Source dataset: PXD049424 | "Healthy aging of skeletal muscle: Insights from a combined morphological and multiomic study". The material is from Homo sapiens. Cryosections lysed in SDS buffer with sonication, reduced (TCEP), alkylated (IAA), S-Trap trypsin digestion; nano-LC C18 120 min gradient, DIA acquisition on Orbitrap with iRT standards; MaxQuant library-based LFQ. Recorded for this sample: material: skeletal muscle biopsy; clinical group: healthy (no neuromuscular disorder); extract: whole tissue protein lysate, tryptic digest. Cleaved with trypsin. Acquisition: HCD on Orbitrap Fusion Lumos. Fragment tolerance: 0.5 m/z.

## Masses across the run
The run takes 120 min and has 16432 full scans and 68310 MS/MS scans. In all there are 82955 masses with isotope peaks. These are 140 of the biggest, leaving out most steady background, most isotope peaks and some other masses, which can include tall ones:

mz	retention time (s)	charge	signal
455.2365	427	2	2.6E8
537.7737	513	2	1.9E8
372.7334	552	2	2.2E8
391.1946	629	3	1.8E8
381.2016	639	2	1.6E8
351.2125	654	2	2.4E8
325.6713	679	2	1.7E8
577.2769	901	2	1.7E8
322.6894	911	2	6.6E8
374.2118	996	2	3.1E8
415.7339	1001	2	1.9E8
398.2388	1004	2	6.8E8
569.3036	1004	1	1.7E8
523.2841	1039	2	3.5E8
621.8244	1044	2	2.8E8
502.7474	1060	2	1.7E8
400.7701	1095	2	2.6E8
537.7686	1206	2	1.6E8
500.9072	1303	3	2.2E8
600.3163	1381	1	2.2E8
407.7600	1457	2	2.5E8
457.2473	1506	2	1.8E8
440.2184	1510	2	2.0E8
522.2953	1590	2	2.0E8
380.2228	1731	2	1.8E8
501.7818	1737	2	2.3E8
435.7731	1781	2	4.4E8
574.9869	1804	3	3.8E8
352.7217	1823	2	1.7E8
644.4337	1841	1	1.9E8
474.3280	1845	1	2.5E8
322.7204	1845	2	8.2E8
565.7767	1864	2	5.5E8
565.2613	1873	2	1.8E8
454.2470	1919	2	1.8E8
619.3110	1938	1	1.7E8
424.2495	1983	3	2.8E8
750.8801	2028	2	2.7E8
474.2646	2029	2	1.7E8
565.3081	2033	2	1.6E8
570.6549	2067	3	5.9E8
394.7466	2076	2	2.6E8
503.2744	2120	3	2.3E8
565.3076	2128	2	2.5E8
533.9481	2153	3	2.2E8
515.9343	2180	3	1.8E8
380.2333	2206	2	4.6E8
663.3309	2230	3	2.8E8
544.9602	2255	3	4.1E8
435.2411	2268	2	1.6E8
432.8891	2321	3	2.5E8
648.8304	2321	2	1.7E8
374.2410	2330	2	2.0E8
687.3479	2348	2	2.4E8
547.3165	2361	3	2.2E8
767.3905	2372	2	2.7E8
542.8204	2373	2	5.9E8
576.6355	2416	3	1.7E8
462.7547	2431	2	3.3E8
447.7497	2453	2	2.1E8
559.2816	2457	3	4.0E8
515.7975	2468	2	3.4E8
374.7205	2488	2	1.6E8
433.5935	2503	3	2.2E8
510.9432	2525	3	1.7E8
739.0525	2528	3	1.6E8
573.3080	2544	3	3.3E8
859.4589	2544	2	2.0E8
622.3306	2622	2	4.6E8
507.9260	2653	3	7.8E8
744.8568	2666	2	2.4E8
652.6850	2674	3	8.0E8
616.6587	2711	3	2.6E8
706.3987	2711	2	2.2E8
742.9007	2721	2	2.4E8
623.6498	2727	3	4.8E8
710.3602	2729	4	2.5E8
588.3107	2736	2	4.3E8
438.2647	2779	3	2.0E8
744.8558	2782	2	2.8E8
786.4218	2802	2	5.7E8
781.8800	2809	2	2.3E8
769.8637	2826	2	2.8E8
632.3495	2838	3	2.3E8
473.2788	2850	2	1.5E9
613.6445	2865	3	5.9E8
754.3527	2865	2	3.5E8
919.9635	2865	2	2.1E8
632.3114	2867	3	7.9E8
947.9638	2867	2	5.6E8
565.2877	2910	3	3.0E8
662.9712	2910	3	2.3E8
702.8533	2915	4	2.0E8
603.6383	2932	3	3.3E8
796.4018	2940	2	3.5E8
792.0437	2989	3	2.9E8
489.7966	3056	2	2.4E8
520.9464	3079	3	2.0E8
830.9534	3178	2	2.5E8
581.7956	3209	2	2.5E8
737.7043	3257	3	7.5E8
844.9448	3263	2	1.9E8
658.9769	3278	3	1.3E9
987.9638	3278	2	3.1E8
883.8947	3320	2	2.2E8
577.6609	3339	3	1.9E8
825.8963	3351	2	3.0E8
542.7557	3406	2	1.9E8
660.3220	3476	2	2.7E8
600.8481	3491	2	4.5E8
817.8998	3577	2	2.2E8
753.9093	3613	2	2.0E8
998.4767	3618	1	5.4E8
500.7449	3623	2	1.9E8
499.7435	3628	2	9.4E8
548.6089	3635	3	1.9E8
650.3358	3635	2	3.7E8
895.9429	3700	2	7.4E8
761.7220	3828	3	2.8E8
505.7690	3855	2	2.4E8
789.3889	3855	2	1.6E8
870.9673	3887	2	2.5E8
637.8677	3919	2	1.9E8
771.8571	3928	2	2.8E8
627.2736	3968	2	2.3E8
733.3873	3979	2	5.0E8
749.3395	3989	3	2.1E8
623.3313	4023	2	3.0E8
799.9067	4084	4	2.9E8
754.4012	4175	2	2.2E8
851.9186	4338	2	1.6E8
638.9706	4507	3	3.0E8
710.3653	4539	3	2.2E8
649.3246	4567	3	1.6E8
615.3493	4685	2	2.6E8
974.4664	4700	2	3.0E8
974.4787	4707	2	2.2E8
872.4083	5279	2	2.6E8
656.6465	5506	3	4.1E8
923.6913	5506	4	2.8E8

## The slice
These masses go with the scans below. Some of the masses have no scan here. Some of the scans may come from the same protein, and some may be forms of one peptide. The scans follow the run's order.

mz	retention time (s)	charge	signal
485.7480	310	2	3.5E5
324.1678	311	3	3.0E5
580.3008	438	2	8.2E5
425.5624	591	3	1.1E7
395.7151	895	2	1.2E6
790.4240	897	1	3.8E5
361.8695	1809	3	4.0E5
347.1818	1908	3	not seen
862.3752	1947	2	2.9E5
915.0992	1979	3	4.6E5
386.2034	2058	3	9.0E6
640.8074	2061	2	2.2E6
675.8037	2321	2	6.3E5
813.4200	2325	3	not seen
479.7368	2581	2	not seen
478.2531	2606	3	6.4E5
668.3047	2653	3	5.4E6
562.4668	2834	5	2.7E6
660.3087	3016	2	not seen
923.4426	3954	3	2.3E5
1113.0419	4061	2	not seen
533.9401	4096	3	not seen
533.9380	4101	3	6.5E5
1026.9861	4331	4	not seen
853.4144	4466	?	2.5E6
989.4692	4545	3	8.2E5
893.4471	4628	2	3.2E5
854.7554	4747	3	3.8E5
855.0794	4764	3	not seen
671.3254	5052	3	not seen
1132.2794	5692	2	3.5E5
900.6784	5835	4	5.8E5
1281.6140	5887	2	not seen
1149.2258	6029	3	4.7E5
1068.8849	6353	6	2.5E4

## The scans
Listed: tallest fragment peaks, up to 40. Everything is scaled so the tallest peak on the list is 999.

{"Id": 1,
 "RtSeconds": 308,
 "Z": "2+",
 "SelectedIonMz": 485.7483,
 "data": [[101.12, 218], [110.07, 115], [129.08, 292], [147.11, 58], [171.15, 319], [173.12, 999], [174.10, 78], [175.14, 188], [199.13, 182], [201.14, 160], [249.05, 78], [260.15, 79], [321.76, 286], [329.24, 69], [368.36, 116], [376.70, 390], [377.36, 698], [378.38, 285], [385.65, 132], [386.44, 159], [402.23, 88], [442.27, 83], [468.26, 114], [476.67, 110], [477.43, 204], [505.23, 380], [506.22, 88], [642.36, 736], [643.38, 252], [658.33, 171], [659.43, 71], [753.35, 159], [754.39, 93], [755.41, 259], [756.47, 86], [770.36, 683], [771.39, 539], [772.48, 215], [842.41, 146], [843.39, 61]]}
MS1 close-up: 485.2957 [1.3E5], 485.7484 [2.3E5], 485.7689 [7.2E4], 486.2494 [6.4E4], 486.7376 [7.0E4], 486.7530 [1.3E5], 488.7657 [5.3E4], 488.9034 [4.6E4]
Possible peptides:
1) SIQHCNIR [90%]
Peak labels: [(175.14, "y1"), (402.23, "y3"), (505.23, "y4"), (642.36, "y5"), (321.76, "y5^2"), (770.36, "y6"), (385.65, "y6^2"), (442.27, "y7^2"), (201.14, "b2"), (329.24, "b3"), (753.35, "y6-NH3"), (173.12, "a2"), (476.67, "p-H2O^2"), (110.07, "imm. H"), (506.22, "y4 M+1"), (643.38, "y5 M+1"), (754.39, "y6-NH3 M+1")]

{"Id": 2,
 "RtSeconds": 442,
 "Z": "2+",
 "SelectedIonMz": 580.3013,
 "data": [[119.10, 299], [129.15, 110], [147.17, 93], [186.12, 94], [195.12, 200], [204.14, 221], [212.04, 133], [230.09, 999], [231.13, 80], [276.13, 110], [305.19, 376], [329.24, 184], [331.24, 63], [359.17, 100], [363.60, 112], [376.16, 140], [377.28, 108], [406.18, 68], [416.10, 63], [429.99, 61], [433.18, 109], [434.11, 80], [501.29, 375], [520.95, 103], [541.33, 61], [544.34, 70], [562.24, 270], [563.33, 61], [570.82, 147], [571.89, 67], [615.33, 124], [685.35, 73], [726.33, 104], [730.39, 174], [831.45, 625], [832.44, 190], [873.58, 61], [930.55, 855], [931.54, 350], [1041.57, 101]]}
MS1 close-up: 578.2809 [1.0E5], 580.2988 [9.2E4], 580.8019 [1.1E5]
Possible peptides:
1) TQVTN[Deamidated]NPGTVK [85%]
2) TQVTNN[Deamidated]PGTVK [10%]
Peak labels, taking the likeliest candidate: [(147.17, "y1"), (501.29, "y5"), (615.33, "y6"), (730.39, "y7"), (831.45, "y8"), (416.10, "y8^2"), (930.55, "y9"), (230.09, "b2"), (329.24, "b3"), (129.15, "y1-H2O"), (1041.57, "y10-NH3"), (520.95, "y10-H2O^2"), (212.04, "b2-H2O"), (832.44, "y8 M+1"), (931.54, "y9 M+1")]

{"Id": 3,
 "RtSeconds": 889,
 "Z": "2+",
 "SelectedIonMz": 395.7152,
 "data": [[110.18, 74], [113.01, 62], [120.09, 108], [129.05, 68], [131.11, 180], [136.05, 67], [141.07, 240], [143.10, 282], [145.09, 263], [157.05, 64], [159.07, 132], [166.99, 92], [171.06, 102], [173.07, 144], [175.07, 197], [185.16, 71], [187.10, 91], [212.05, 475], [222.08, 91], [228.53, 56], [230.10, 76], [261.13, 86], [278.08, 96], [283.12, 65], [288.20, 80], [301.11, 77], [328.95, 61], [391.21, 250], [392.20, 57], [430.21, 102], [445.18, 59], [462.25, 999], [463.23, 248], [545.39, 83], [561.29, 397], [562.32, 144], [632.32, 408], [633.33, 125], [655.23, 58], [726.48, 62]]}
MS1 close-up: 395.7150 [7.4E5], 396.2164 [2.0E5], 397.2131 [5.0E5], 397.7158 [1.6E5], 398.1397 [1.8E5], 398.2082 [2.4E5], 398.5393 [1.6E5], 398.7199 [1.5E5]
Possible peptides:
1) GTAVAICR [90%]
Peak labels: [(175.07, "y1"), (278.08, "y2"), (391.21, "y3"), (462.25, "y4"), (561.29, "y5"), (632.32, "y6"), (159.07, "b2"), (230.10, "b3"), (157.05, "y1-H2O"), (261.13, "y2-NH3"), (445.18, "y4-NH3"), (141.07, "b2-H2O"), (212.05, "b3-H2O"), (131.11, "a2"), (301.11, "a4"), (392.20, "y3 M+1"), (463.23, "y4 M+1"), (562.32, "y5 M+1"), (633.33, "y6 M+1")]

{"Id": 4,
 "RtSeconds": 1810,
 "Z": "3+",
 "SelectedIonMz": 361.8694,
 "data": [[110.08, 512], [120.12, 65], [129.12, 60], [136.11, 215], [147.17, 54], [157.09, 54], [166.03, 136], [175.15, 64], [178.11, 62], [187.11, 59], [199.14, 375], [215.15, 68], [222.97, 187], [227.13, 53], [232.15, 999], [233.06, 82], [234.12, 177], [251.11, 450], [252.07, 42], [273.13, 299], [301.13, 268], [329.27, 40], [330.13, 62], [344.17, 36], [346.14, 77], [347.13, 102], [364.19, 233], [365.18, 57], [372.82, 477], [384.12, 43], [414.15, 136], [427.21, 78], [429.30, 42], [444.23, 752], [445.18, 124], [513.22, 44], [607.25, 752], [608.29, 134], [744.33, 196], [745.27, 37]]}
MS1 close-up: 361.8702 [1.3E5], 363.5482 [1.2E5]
Possible peptides:
1) LLLHYPDGR [99%]
Peak labels: [(175.15, "y1"), (232.15, "y2"), (347.13, "y3"), (444.23, "y4"), (222.97, "y4^2"), (607.25, "y5"), (744.33, "y6"), (372.82, "y6^2"), (429.30, "y7^2"), (227.13, "b2"), (157.09, "y1-H2O"), (215.15, "y2-NH3"), (330.13, "y3-NH3"), (199.14, "a2"), (110.08, "imm. H"), (136.11, "imm. Y"), (445.18, "y4 M+1"), (608.29, "y5 M+1"), (745.27, "y6 M+1")]

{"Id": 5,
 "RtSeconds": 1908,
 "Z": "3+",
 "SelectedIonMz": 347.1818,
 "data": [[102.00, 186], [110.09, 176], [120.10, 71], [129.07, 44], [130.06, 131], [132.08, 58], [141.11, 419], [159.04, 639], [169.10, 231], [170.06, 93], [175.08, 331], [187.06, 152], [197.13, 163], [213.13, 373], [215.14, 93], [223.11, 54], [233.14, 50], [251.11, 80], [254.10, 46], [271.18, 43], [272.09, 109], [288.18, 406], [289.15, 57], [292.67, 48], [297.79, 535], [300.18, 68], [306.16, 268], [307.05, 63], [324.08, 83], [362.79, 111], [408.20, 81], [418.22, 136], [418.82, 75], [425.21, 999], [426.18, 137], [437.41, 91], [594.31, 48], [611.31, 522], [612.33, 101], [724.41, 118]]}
Possible peptides:
1) EGELWHIR [99%]
Peak labels: [(175.08, "y1"), (288.18, "y2"), (425.21, "y3"), (213.13, "y3^2"), (611.31, "y4"), (306.16, "y4^2"), (724.41, "y5"), (362.79, "y5^2"), (187.06, "b2"), (215.14, "b4^2"), (271.18, "y2-NH3"), (408.20, "y3-NH3"), (594.31, "y4-NH3"), (418.22, "y6-H2O^2"), (169.10, "b2-H2O"), (102.00, "a1"), (110.09, "imm. H"), (159.04, "imm. W"), (426.18, "y3 M+1"), (612.33, "y4 M+1")]

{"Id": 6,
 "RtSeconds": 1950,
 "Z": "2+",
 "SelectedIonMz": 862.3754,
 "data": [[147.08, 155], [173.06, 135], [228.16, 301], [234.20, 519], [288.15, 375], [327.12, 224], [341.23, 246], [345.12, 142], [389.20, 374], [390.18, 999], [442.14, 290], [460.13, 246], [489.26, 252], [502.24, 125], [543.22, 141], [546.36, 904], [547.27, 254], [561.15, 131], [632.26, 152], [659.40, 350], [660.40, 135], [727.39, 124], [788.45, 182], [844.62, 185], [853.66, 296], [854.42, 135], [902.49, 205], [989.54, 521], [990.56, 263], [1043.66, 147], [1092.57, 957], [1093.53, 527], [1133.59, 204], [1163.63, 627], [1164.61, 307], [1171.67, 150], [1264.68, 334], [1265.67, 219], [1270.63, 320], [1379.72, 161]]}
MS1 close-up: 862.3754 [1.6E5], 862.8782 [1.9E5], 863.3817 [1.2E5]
Possible peptides:
1) GDN[+0.9840]GDTACSNEIGVGVSK [90%]
Peak labels: [(147.08, "y1"), (234.20, "y2"), (390.18, "y4"), (489.26, "y5"), (546.36, "y6"), (659.40, "y7"), (788.45, "y8"), (902.49, "y9"), (989.54, "y10"), (1092.57, "y11"), (1163.63, "y12"), (1264.68, "y13"), (1379.72, "y14"), (173.06, "b2"), (288.15, "b3"), (345.12, "b4"), (460.13, "b5"), (561.15, "b6"), (632.26, "b7"), (327.12, "b4-H2O"), (442.14, "b5-H2O"), (543.22, "b6-H2O"), (853.66, "p-H2O^2"), (547.27, "y6 M+1"), (660.40, "y7 M+1"), (990.56, "y10 M+1"), (1093.53, "y11 M+1"), (1164.61, "y12 M+1"), (1265.67, "y13 M+1")]

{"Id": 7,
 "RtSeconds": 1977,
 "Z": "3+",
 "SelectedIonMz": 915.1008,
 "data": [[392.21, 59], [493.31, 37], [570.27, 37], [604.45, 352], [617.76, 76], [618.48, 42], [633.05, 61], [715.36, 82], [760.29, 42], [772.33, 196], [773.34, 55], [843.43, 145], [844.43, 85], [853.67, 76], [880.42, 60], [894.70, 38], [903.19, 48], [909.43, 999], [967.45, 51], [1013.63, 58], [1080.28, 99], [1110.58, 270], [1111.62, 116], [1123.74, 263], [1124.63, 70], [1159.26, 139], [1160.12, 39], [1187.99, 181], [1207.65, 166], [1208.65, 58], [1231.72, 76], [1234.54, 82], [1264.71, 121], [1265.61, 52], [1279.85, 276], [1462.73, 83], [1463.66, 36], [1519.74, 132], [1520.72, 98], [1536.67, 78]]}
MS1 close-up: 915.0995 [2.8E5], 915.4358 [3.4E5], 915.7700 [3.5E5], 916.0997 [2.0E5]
Possible peptides: not identified

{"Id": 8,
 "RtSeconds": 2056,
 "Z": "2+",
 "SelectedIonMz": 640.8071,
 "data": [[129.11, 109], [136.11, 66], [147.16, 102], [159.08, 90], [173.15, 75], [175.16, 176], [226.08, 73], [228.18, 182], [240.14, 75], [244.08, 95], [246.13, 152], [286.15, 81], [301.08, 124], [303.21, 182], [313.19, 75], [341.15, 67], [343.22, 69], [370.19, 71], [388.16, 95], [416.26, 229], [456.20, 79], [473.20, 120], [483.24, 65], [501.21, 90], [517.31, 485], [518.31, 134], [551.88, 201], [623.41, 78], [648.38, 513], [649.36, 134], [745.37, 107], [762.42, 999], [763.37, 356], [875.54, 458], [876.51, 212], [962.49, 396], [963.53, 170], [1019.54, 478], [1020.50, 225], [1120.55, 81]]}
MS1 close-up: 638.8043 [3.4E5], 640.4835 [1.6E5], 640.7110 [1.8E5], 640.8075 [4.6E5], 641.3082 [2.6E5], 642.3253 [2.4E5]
Possible peptides:
1) GCTGSLNMTLQR [90%]
Peak labels: [(175.16, "y1"), (303.21, "y2"), (416.26, "y3"), (517.31, "y4"), (648.38, "y5"), (762.42, "y6"), (875.54, "y7"), (962.49, "y8"), (1019.54, "y9"), (1120.55, "y10"), (286.15, "y2-NH3"), (745.37, "y6-NH3"), (551.88, "y10-H2O^2"), (244.08, "b3-H2O"), (301.08, "b4-H2O"), (388.16, "b5-H2O"), (501.21, "b6-H2O"), (518.31, "y4 M+1"), (649.36, "y5 M+1"), (763.37, "y6 M+1"), (876.51, "y7 M+1"), (963.53, "y8 M+1"), (1020.50, "y9 M+1")]

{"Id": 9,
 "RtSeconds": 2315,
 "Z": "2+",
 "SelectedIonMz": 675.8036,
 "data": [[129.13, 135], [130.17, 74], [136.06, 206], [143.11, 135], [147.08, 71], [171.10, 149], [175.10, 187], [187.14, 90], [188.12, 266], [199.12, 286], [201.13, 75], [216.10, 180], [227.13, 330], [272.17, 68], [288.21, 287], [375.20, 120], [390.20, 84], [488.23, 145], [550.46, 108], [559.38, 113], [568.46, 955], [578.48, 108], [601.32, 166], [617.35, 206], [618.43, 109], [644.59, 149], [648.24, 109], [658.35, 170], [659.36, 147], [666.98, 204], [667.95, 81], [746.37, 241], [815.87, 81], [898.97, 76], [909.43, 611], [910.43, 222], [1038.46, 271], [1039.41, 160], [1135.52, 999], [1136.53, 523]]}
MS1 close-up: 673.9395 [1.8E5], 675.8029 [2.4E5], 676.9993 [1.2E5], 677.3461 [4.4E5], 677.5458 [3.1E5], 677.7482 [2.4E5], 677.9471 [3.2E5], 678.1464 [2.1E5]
Possible peptides:
1) NTPEYEELCPR [90%]
Peak labels: [(175.10, "y1"), (272.17, "y2"), (375.20, "y3"), (488.23, "y4"), (617.35, "y5"), (746.37, "y6"), (909.43, "y7"), (1038.46, "y8"), (1135.52, "y9"), (568.46, "y9^2"), (216.10, "b2"), (559.38, "y9-H2O^2"), (199.12, "b2-NH3"), (188.12, "a2"), (666.98, "p-H2O^2"), (136.06, "imm. Y"), (618.43, "y5 M+1"), (910.43, "y7 M+1"), (1039.41, "y8 M+1"), (1136.53, "y9 M+1")]

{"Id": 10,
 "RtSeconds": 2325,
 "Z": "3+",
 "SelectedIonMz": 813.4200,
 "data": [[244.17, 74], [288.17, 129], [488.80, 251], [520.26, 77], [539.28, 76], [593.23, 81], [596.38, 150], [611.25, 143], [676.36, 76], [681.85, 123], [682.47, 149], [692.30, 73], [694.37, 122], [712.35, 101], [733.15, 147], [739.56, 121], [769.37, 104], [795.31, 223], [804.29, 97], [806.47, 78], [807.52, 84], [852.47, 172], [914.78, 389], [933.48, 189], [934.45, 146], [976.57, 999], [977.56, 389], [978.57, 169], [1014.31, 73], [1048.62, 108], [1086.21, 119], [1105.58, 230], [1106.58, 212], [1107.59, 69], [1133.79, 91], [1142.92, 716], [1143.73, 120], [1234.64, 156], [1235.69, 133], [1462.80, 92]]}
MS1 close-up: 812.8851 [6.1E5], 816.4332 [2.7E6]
Possible peptides:
1) GPP[Oxidation]GSAGAPGKDGLNGLP[Oxidation]GPIGPP[Oxidation]GPR [30%]
Peak labels: [(539.28, "y5"), (596.38, "y6"), (806.47, "y8"), (976.57, "y10"), (488.80, "y10^2"), (914.78, "y19^2"), (1014.31, "y22^2"), (676.36, "y22^3"), (1086.21, "y24^2"), (1142.92, "y25^2"), (611.25, "b8"), (1462.80, "b17"), (692.30, "y7-NH3"), (1133.79, "y25-H2O^2"), (593.23, "b8-H2O"), (1048.62, "y23-H2O^2 or b13-NH3"), (807.52, "p-H2O^3"), (977.56, "y10 M+1")]

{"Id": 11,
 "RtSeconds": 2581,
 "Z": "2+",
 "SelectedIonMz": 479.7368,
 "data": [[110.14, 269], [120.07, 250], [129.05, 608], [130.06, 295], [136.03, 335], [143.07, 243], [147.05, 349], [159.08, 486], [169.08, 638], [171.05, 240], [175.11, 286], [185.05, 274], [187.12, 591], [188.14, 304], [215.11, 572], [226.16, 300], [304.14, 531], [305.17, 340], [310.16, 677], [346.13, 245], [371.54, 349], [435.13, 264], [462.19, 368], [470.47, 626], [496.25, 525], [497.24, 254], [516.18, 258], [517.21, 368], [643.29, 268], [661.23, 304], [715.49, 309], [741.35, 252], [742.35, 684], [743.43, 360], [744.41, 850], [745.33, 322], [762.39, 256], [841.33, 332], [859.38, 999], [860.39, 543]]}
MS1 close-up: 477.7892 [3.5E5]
Possible peptides:
1) VDTFWYK [99%]
Peak labels: [(147.05, "y1"), (310.16, "y2"), (496.25, "y3"), (643.29, "y4"), (744.41, "y5"), (859.38, "y6"), (215.11, "b2"), (129.05, "y1-H2O"), (187.12, "a2"), (470.47, "p-H2O^2"), (120.07, "imm. F"), (136.03, "imm. Y"), (159.08, "imm. W"), (745.33, "y5 M+1"), (860.39, "y6 M+1")]

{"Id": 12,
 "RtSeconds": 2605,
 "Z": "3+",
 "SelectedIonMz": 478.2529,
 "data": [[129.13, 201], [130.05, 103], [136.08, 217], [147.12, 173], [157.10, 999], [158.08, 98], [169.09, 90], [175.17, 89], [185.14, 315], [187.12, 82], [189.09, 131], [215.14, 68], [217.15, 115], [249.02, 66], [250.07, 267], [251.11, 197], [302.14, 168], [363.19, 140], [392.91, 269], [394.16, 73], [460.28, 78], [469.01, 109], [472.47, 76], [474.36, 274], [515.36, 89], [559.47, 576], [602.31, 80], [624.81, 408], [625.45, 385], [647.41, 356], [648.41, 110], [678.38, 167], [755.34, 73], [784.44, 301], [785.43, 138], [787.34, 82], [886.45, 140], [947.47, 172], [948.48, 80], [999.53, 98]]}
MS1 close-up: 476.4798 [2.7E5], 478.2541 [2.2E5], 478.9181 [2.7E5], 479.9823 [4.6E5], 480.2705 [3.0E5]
Possible peptides:
1) ALMGLYHGQVLCK [90%]
Peak labels: [(147.12, "y1"), (250.07, "y2"), (363.19, "y3"), (647.41, "y6"), (784.44, "y7"), (392.91, "y7^2"), (947.47, "y8"), (474.36, "y8^2"), (559.47, "y10^2"), (624.81, "y11^2"), (185.14, "b2"), (187.12, "b4^2"), (394.16, "b7^2"), (129.13, "y1-H2O"), (157.10, "a2"), (472.47, "p-H2O^3"), (136.08, "imm. Y"), (648.41, "y6 M+1"), (785.43, "y7 M+1"), (948.48, "y8 M+1")]

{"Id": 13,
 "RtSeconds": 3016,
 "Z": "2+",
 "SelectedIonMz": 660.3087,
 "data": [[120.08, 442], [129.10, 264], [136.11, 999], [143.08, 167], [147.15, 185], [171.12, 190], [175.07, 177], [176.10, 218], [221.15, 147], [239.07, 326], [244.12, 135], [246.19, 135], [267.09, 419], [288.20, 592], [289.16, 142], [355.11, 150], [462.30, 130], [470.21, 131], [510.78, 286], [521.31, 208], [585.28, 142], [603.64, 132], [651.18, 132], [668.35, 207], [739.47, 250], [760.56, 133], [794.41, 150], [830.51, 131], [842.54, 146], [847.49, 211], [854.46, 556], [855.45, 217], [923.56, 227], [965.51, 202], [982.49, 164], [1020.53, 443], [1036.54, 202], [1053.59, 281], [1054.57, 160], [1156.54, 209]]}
Possible peptides:
1) YCAQDAFFQVK [90%]
Peak labels: [(147.15, "y1"), (246.19, "y2"), (521.31, "y4"), (668.35, "y5"), (739.47, "y6"), (854.46, "y7"), (982.49, "y8"), (1053.59, "y9"), (1156.54, "y10"), (267.09, "b2"), (129.10, "y1-H2O"), (965.51, "y8-NH3"), (1036.54, "y9-NH3"), (239.07, "a2"), (651.18, "p-H2O^2"), (120.08, "imm. F"), (855.45, "y7 M+1"), (1054.57, "y9 M+1")]

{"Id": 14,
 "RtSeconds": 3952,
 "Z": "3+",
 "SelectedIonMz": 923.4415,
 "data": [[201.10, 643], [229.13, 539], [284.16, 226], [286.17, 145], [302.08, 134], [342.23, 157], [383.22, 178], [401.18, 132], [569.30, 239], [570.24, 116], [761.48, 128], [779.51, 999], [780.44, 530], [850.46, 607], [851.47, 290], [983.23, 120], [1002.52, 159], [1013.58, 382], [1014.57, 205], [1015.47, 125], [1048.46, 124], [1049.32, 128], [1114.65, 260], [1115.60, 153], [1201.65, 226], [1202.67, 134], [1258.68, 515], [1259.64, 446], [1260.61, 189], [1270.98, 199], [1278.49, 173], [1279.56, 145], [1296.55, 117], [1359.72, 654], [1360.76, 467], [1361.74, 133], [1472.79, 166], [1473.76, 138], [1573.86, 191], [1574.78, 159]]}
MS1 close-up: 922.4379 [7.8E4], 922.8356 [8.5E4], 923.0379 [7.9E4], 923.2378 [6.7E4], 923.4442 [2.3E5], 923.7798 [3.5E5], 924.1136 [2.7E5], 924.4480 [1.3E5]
Possible peptides:
1) VEGDTCSLNEFTITGSTYAPIGEVHK [90%]
Peak labels: [(284.16, "y2"), (569.30, "y5"), (779.51, "y7"), (850.46, "y8"), (1013.58, "y9"), (1114.65, "y10"), (1201.65, "y11"), (1258.68, "y12"), (1359.72, "y13"), (1472.79, "y14"), (1573.86, "y15"), (1270.98, "y24^2"), (229.13, "b2"), (286.17, "b3"), (401.18, "b4"), (1048.46, "b10"), (1296.55, "b12"), (761.48, "y7-H2O"), (1278.49, "b12-H2O"), (201.10, "a2"), (383.22, "y3 or b4-H2O"), (570.24, "y5 M+1"), (780.44, "y7 M+1"), (851.47, "y8 M+1"), (1014.57, "y9 M+1"), (1115.60, "y10 M+1"), (1202.67, "y11 M+1"), (1259.64, "y12 M+1"), (1360.76, "y13 M+1"), (1473.76, "y14 M+1"), (1574.78, "y15 M+1")]

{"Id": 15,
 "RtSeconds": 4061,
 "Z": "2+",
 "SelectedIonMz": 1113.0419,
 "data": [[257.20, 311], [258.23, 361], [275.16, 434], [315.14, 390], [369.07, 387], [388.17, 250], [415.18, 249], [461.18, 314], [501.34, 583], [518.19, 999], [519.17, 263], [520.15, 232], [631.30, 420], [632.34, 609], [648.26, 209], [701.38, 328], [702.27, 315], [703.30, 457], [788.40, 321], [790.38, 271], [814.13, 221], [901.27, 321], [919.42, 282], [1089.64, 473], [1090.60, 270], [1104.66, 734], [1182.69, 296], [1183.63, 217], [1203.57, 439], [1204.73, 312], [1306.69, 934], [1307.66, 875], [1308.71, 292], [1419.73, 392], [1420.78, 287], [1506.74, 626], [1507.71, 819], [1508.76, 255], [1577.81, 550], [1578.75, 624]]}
Possible peptides:
1) QGEYGLASICNGGGGASAMLIQK [90%]
Peak labels: [(275.16, "y2"), (388.17, "y3"), (501.34, "y4"), (632.34, "y5"), (703.30, "y6"), (790.38, "y7"), (1089.64, "y12"), (1203.57, "y13"), (1306.69, "y14"), (1419.73, "y15"), (1506.74, "y16"), (1577.81, "y17"), (315.14, "b3"), (648.26, "b6"), (919.42, "b9"), (257.20, "y2-H2O"), (461.18, "b4-NH3"), (518.19, "b5-NH3"), (631.30, "b6-NH3"), (788.40, "b8-H2O"), (701.38, "b7-H2O or y15-H2O^2"), (519.17, "b5-NH3 M+1"), (1090.60, "y12 M+1"), (1204.73, "y13 M+1"), (1420.78, "y15 M+1"), (1578.75, "y17 M+1")]

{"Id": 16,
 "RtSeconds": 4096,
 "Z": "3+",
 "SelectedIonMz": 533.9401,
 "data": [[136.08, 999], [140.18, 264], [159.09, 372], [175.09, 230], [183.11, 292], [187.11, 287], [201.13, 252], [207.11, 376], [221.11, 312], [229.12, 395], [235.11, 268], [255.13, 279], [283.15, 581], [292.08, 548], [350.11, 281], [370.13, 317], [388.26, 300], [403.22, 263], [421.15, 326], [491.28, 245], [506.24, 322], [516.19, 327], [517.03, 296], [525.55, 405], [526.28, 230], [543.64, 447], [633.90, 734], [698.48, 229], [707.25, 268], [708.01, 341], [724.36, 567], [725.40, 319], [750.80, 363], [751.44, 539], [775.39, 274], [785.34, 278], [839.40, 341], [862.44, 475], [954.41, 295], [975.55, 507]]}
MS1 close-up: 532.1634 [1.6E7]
Possible peptides:
1) VSFYQLSHFLQCK [90%]
Peak labels: [(491.28, "y4"), (775.39, "y6"), (388.26, "y6^2"), (862.44, "y7"), (975.55, "y8"), (633.90, "y10^2"), (707.25, "y11^2"), (750.80, "y12^2"), (187.11, "b2"), (370.13, "b6^2"), (698.48, "y11-H2O^2"), (159.09, "a2"), (136.08, "imm. Y")]

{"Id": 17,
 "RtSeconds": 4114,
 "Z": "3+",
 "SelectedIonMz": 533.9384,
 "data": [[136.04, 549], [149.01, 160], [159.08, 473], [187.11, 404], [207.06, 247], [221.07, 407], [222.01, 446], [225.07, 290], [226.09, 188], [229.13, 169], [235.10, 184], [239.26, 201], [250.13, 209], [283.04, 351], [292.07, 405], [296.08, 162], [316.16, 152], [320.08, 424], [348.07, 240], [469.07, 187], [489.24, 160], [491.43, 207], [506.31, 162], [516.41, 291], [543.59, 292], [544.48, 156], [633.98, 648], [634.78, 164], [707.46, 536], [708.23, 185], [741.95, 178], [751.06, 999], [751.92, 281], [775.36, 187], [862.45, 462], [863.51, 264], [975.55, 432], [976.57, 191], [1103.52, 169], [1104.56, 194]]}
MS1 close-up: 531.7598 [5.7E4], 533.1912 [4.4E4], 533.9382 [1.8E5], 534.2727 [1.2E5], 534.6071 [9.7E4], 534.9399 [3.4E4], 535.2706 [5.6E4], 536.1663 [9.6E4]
Same precursor as scan 16 and at about the same time. Shared peaks include that scan's b2, y4, y6, y7, y8, y10^2, y11^2 and y12^2.
Possible peptides:
1) VSFYQLSHFLQCK [90%]
Peak labels: [(250.13, "y2"), (491.43, "y4"), (775.36, "y6"), (862.45, "y7"), (975.55, "y8"), (1103.52, "y9"), (633.98, "y10^2"), (707.46, "y11^2"), (751.06, "y12^2"), (187.11, "b2"), (741.95, "y12-H2O^2"), (316.16, "b3-H2O"), (159.08, "a2"), (136.04, "imm. Y"), (863.51, "y7 M+1"), (976.57, "y8 M+1")]

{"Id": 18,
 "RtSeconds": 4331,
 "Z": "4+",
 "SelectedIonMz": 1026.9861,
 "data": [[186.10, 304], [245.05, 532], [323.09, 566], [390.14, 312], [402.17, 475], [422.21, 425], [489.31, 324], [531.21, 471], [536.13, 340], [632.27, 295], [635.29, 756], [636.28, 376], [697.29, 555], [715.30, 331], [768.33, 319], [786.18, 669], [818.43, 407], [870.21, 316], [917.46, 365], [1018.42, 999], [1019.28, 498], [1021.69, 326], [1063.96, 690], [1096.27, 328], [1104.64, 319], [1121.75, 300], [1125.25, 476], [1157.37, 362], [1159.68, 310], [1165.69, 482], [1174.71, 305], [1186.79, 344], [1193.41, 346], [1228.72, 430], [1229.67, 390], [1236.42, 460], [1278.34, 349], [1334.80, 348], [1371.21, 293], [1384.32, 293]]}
Possible peptides: no reliable match

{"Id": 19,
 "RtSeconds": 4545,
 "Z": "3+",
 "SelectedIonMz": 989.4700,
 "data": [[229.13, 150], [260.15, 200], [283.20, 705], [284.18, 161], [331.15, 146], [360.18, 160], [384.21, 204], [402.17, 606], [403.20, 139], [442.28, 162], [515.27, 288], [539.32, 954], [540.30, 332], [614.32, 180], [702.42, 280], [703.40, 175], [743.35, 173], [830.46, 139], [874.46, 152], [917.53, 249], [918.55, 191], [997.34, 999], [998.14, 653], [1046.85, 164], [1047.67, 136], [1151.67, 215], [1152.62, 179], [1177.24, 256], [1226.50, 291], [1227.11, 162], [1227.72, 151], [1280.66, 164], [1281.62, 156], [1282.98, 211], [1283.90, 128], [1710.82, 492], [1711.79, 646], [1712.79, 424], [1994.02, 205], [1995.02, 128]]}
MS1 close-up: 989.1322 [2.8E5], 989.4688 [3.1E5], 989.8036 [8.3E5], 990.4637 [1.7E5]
Possible peptides: not identified

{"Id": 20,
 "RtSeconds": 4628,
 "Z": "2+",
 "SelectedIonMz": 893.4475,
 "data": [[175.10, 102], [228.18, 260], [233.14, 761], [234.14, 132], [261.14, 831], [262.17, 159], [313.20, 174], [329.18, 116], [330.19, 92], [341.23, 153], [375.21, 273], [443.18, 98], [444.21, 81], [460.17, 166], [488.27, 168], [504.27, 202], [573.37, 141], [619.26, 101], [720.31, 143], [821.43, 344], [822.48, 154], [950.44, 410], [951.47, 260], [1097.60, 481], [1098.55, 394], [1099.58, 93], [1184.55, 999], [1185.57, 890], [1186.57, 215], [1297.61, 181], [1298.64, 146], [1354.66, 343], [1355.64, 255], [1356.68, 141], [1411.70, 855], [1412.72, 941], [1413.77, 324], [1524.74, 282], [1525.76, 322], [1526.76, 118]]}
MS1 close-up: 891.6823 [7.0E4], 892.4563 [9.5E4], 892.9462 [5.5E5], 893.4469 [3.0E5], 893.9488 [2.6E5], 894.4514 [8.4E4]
Possible peptides:
1) LFIGGLSFETTDESLR selected as M+1 [35%]
Peak labels: [(175.10, "y1"), (375.21, "y3"), (504.27, "y4"), (619.26, "y5"), (720.31, "y6"), (821.43, "y7"), (950.44, "y8"), (1097.60, "y9"), (1184.55, "y10"), (1297.61, "y11"), (1354.66, "y12"), (1411.70, "y13"), (1524.74, "y14"), (261.14, "b2"), (488.27, "b5"), (233.14, "a2"), (573.37, "a6"), (822.48, "y7 M+1"), (951.47, "y8 M+1"), (1098.55, "y9 M+1"), (1185.57, "y10 M+1"), (1298.64, "y11 M+1"), (1355.64, "y12 M+1"), (1412.72, "y13 M+1"), (1525.76, "y14 M+1")]

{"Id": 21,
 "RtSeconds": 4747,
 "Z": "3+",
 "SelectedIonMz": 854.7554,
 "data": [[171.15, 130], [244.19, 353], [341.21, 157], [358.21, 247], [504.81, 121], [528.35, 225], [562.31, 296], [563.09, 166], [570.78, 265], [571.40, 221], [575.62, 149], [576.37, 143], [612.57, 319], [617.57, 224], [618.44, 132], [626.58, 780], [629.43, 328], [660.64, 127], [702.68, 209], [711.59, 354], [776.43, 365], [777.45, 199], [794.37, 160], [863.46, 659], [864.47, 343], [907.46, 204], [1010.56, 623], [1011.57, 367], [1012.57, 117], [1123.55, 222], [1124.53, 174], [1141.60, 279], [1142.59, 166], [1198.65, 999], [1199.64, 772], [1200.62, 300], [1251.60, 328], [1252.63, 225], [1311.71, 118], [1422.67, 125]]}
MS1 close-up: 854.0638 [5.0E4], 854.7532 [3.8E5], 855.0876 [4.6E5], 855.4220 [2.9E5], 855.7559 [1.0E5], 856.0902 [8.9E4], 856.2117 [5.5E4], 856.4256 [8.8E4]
Possible peptides:
1) TPGTWNHITDQIGMFSFTGLNPK [99%]
Peak labels: [(244.19, "y2"), (358.21, "y3"), (528.35, "y5"), (629.43, "y6"), (776.43, "y7"), (863.46, "y8"), (1010.56, "y9"), (1141.60, "y10"), (571.40, "y10^2"), (1198.65, "y11"), (1311.71, "y12"), (794.37, "b7"), (907.46, "b8"), (504.81, "b9^2"), (1123.55, "b10"), (562.31, "b10^2"), (1251.60, "b11"), (626.58, "b11^2"), (711.59, "b13^2"), (341.21, "y3-NH3"), (617.57, "b11-H2O^2"), (171.15, "a2"), (702.68, "b13-H2O^2 or b13-NH3^2"), (777.45, "y7 M+1"), (864.47, "y8 M+1"), (1011.57, "y9 M+1"), (1142.59, "y10 M+1"), (1199.64, "y11 M+1"), (1252.63, "b11 M+1")]

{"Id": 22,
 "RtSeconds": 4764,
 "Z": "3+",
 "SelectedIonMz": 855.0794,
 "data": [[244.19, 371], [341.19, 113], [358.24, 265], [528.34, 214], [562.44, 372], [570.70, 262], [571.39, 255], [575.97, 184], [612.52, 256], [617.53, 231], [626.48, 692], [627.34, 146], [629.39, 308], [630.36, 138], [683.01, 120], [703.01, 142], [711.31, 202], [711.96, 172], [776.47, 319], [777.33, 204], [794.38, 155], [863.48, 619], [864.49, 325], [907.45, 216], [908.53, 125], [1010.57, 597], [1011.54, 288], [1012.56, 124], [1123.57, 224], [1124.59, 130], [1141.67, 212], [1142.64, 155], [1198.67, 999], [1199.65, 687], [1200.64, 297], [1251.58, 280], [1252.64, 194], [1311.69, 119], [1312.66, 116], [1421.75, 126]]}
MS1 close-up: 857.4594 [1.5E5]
Possible peptides:
1) TPGTWNHITDQ[Deamidated]IGMFSFTGLNPK [45%]
2) TPGTWN[Deamidated]HITDQIGMFSFTGLNPK [10%]
3) TPGTWNHITDQIGMFSFTGLNPK selected as M+1 [10%]
4) TPGTWNHITDQIGMFSFTGLN[Deamidated]PK [5%]
Peak labels, taking the likeliest candidate: [(244.19, "y2"), (358.24, "y3"), (528.34, "y5"), (629.39, "y6"), (776.47, "y7"), (863.48, "y8"), (1010.57, "y9"), (1141.67, "y10"), (571.39, "y10^2"), (1198.67, "y11"), (1311.69, "y12"), (794.38, "b7"), (907.45, "b8"), (1123.57, "b10"), (562.44, "b10^2"), (626.48, "b11^2"), (341.19, "y3-NH3"), (703.01, "b13-H2O^2"), (711.96, "b13^2 or y13-H2O^2"), (630.36, "y6 M+1"), (864.49, "y8 M+1"), (908.53, "b8 M+1"), (1011.54, "y9 M+1"), (1142.64, "y10 M+1"), (1199.65, "y11 M+1"), (1312.66, "y12 M+1")]

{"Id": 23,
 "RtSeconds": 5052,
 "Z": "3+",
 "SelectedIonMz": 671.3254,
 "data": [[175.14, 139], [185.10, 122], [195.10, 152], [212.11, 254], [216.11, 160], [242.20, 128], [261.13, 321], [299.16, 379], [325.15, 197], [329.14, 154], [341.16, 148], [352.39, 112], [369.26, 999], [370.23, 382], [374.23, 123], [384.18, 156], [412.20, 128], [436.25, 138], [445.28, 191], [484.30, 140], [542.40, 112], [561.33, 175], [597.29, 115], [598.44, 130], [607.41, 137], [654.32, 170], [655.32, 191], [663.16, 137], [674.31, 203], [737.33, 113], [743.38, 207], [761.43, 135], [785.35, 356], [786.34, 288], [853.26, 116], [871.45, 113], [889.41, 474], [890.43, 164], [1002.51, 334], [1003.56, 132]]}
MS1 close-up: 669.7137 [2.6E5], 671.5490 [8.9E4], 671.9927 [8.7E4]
Possible peptides:
1) YETNLTFVGCVGMLDPPR [90%]
Peak labels: [(175.14, "y1"), (369.26, "y3"), (185.10, "y3^2"), (484.30, "y4"), (597.29, "y5"), (299.16, "y5^2"), (785.35, "y7")]

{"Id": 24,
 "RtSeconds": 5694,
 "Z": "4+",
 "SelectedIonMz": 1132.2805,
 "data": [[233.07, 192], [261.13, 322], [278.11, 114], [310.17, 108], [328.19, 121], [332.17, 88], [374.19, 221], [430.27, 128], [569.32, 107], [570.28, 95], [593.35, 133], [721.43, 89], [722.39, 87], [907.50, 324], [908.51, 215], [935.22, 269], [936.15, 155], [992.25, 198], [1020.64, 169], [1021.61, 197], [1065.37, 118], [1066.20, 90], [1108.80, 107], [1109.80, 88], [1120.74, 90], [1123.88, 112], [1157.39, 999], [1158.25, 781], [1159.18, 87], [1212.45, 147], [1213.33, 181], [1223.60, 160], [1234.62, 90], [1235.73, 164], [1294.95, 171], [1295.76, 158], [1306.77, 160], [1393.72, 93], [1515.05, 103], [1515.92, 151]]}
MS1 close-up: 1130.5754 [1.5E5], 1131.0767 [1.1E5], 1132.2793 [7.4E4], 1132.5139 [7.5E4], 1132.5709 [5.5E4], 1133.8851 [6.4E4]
Possible peptides: unknown

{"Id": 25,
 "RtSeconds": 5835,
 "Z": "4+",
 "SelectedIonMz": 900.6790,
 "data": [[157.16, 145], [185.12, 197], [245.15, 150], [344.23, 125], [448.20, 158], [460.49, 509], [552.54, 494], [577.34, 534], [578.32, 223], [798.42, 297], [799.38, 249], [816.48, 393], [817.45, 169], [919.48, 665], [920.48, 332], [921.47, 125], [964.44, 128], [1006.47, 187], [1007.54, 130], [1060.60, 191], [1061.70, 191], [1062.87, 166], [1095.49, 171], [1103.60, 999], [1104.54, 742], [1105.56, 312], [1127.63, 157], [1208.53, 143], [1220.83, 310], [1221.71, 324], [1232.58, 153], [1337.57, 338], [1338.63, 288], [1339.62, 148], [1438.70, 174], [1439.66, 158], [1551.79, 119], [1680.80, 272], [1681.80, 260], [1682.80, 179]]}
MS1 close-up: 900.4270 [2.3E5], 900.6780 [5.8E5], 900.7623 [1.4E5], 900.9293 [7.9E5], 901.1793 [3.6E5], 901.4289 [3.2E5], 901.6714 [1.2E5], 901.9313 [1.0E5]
Possible peptides:
1) IGYNPATVPFVPISGWHGDN[Deamidated]MLEPSPNMPWFK [45%]
2) IGYNPATVPFVPISGWHGDNMLEPSPNMPWFK selected as M+1 [20%]
3) IGYNPATVPFVPISGWHGDNMLEPSPN[Deamidated]MPWFK [5%]
Peak labels, taking the likeliest candidate: [(577.34, "y4"), (919.48, "y7"), (460.49, "y7^2"), (1006.47, "y8"), (1103.60, "y9"), (552.54, "y9^2"), (1232.58, "y10"), (1220.83, "y21^2"), (448.20, "b4"), (816.48, "b8"), (1060.60, "b10"), (798.42, "b8-H2O"), (1551.79, "b29-H2O^2"), (578.32, "y4 M+1"), (817.45, "b8 M+1"), (920.48, "y7 M+1"), (1007.54, "y8 M+1"), (1104.54, "y9 M+1")]

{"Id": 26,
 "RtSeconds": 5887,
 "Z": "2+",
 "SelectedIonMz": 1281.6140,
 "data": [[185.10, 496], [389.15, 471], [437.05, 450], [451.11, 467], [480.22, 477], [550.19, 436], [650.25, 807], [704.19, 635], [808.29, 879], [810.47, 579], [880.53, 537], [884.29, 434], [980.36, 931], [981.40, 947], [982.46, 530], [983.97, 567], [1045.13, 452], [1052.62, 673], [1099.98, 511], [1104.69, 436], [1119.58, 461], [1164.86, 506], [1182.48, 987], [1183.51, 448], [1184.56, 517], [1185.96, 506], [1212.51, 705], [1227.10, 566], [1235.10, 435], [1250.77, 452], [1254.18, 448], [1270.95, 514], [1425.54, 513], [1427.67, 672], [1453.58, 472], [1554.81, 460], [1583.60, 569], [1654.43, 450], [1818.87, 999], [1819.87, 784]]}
Possible peptides: no confident match

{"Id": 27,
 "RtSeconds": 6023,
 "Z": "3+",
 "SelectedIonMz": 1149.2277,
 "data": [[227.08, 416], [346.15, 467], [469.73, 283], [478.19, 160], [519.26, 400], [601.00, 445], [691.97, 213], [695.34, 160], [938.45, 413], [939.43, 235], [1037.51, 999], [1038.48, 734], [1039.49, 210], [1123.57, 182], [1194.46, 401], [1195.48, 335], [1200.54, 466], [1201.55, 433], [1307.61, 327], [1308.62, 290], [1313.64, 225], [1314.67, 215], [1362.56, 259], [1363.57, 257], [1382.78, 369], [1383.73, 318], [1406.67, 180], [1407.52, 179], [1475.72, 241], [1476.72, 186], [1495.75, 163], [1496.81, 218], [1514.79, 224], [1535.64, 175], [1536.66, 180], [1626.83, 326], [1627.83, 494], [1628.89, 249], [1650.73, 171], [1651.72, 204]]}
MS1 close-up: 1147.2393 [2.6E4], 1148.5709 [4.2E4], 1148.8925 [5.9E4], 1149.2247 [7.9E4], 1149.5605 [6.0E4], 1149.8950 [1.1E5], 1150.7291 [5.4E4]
Possible peptides:
1) HLDTEVNEVYISLLPAPPDPEEEEEAAIVEP selected as M+1 [60%]
Peak labels: [(1650.73, "y15"), (695.34, "b6"), (938.45, "b8"), (469.73, "b8^2"), (1037.51, "b9"), (519.26, "b9^2"), (1200.54, "b10"), (601.00, "b10^2"), (1313.64, "b11"), (1626.83, "b14"), (227.08, "y2-H2O"), (1535.64, "y14-H2O"), (1536.66, "y14-NH3"), (691.97, "b12-H2O^2"), (1495.75, "b13-H2O"), (1496.81, "b13-NH3"), (939.43, "b8 M+1"), (1038.48, "b9 M+1"), (1201.55, "b10 M+1"), (1314.67, "b11 M+1"), (1651.72, "y15 M+1")]

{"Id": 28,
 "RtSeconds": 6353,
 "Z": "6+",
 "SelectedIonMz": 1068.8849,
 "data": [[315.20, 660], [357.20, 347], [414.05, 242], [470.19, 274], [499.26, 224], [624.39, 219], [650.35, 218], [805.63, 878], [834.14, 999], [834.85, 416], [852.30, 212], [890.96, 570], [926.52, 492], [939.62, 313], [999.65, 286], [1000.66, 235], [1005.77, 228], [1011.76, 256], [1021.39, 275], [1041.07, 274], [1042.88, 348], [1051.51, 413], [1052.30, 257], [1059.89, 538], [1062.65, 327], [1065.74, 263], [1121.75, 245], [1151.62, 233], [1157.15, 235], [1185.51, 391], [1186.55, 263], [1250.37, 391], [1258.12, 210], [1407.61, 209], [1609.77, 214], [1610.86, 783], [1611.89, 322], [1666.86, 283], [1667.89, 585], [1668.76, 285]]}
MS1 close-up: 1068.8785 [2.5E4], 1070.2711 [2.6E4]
Possible peptides: unassigned

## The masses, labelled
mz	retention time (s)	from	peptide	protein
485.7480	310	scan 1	SIQHCNIR	FBN1
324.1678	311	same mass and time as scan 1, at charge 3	SIQHCNIR	FBN1
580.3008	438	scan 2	TQVTN[Deamidated]NPGTVK (site uncertain)	PDLIM5
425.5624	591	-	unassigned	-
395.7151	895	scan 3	GTAVAICR	ATP2A2 (or a close relative)
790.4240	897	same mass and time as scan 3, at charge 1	GTAVAICR	ATP2A2 (or a close relative)
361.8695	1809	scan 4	LLLHYPDGR	SRL
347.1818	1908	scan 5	EGELWHIR	HHATL
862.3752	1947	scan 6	GDN[+0.9840]GDTACSNEIGVGVSK	FBN1
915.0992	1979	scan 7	unassigned	-
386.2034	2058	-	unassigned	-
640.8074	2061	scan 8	GCTGSLNMTLQR	PDLIM5 (or a close relative)
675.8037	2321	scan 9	NTPEYEELCPR	FBN1
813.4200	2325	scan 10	GPP[Oxidation]GSAGAPGKDGLNGLP[Oxidation]GPIGPP[Oxidation]GPR (only a guess)	COL1A1, if the peptide is right
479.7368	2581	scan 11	VDTFWYK	EPM2A
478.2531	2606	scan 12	ALMGLYHGQVLCK	HADHA
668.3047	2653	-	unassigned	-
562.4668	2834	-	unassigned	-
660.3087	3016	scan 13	YCAQDAFFQVK	ECH1
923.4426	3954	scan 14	VEGDTCSLNEFTITGSTYAPIGEVHK	ATP2A2
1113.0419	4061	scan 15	QGEYGLASICNGGGGASAMLIQK	ACAT1
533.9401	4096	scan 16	VSFYQLSHFLQCK	ATP2A2
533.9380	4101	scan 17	VSFYQLSHFLQCK	ATP2A2
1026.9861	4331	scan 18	unassigned	-
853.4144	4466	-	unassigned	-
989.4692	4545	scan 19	unassigned	-
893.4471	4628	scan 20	LFIGGLSFETTDESLR selected as M+1 (only a guess)	HNRNPA1 (or a close relative), if the peptide is right
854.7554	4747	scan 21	TPGTWNHITDQIGMFSFTGLNPK	GOT1
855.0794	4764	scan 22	TPGTWNHITDQ[Deamidated]IGMFSFTGLNPK (only a guess)	GOT1, if the peptide is right
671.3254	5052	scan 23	YETNLTFVGCVGMLDPPR	ATP2A2
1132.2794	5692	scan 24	unassigned	-
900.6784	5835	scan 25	IGYNPATVPFVPISGWHGDN[Deamidated]MLEPSPNMPWFK (only a guess)	EEF1A2, if the peptide is right
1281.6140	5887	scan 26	unassigned	-
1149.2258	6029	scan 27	HLDTEVNEVYISLLPAPPDPEEEEEAAIVEP selected as M+1 (uncertain)	HSPB2, if the peptide is right
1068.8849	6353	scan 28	unassigned	-

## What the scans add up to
- Scans 1, 6 and 9: 3 peptides of Fibrillin-1 (FBN1, P35555). These scans cover residues 115-122, 1000-1010 and 1542-1559 of its 2871 residues.
- Scans 2 and 8: 2 peptides of Isoform 3 of PDZ and LIM domain protein 5 (PDLIM5, Q96HC4-3). These scans cover residues 72-83 and 99-109 of its 214 residues. 1 of the peptides could also come from a close relative.
- Scans 3, 14, 16, 17 and 23: 4 peptides of Sarcoplasmic/endoplasmic reticulum calcium ATPase 2 (ATP2A2, P16615). These scans cover residues 372-397, 586-603, 629-636 and 864-876 of its 1042 residues. 1 of the peptides could also come from a close relative.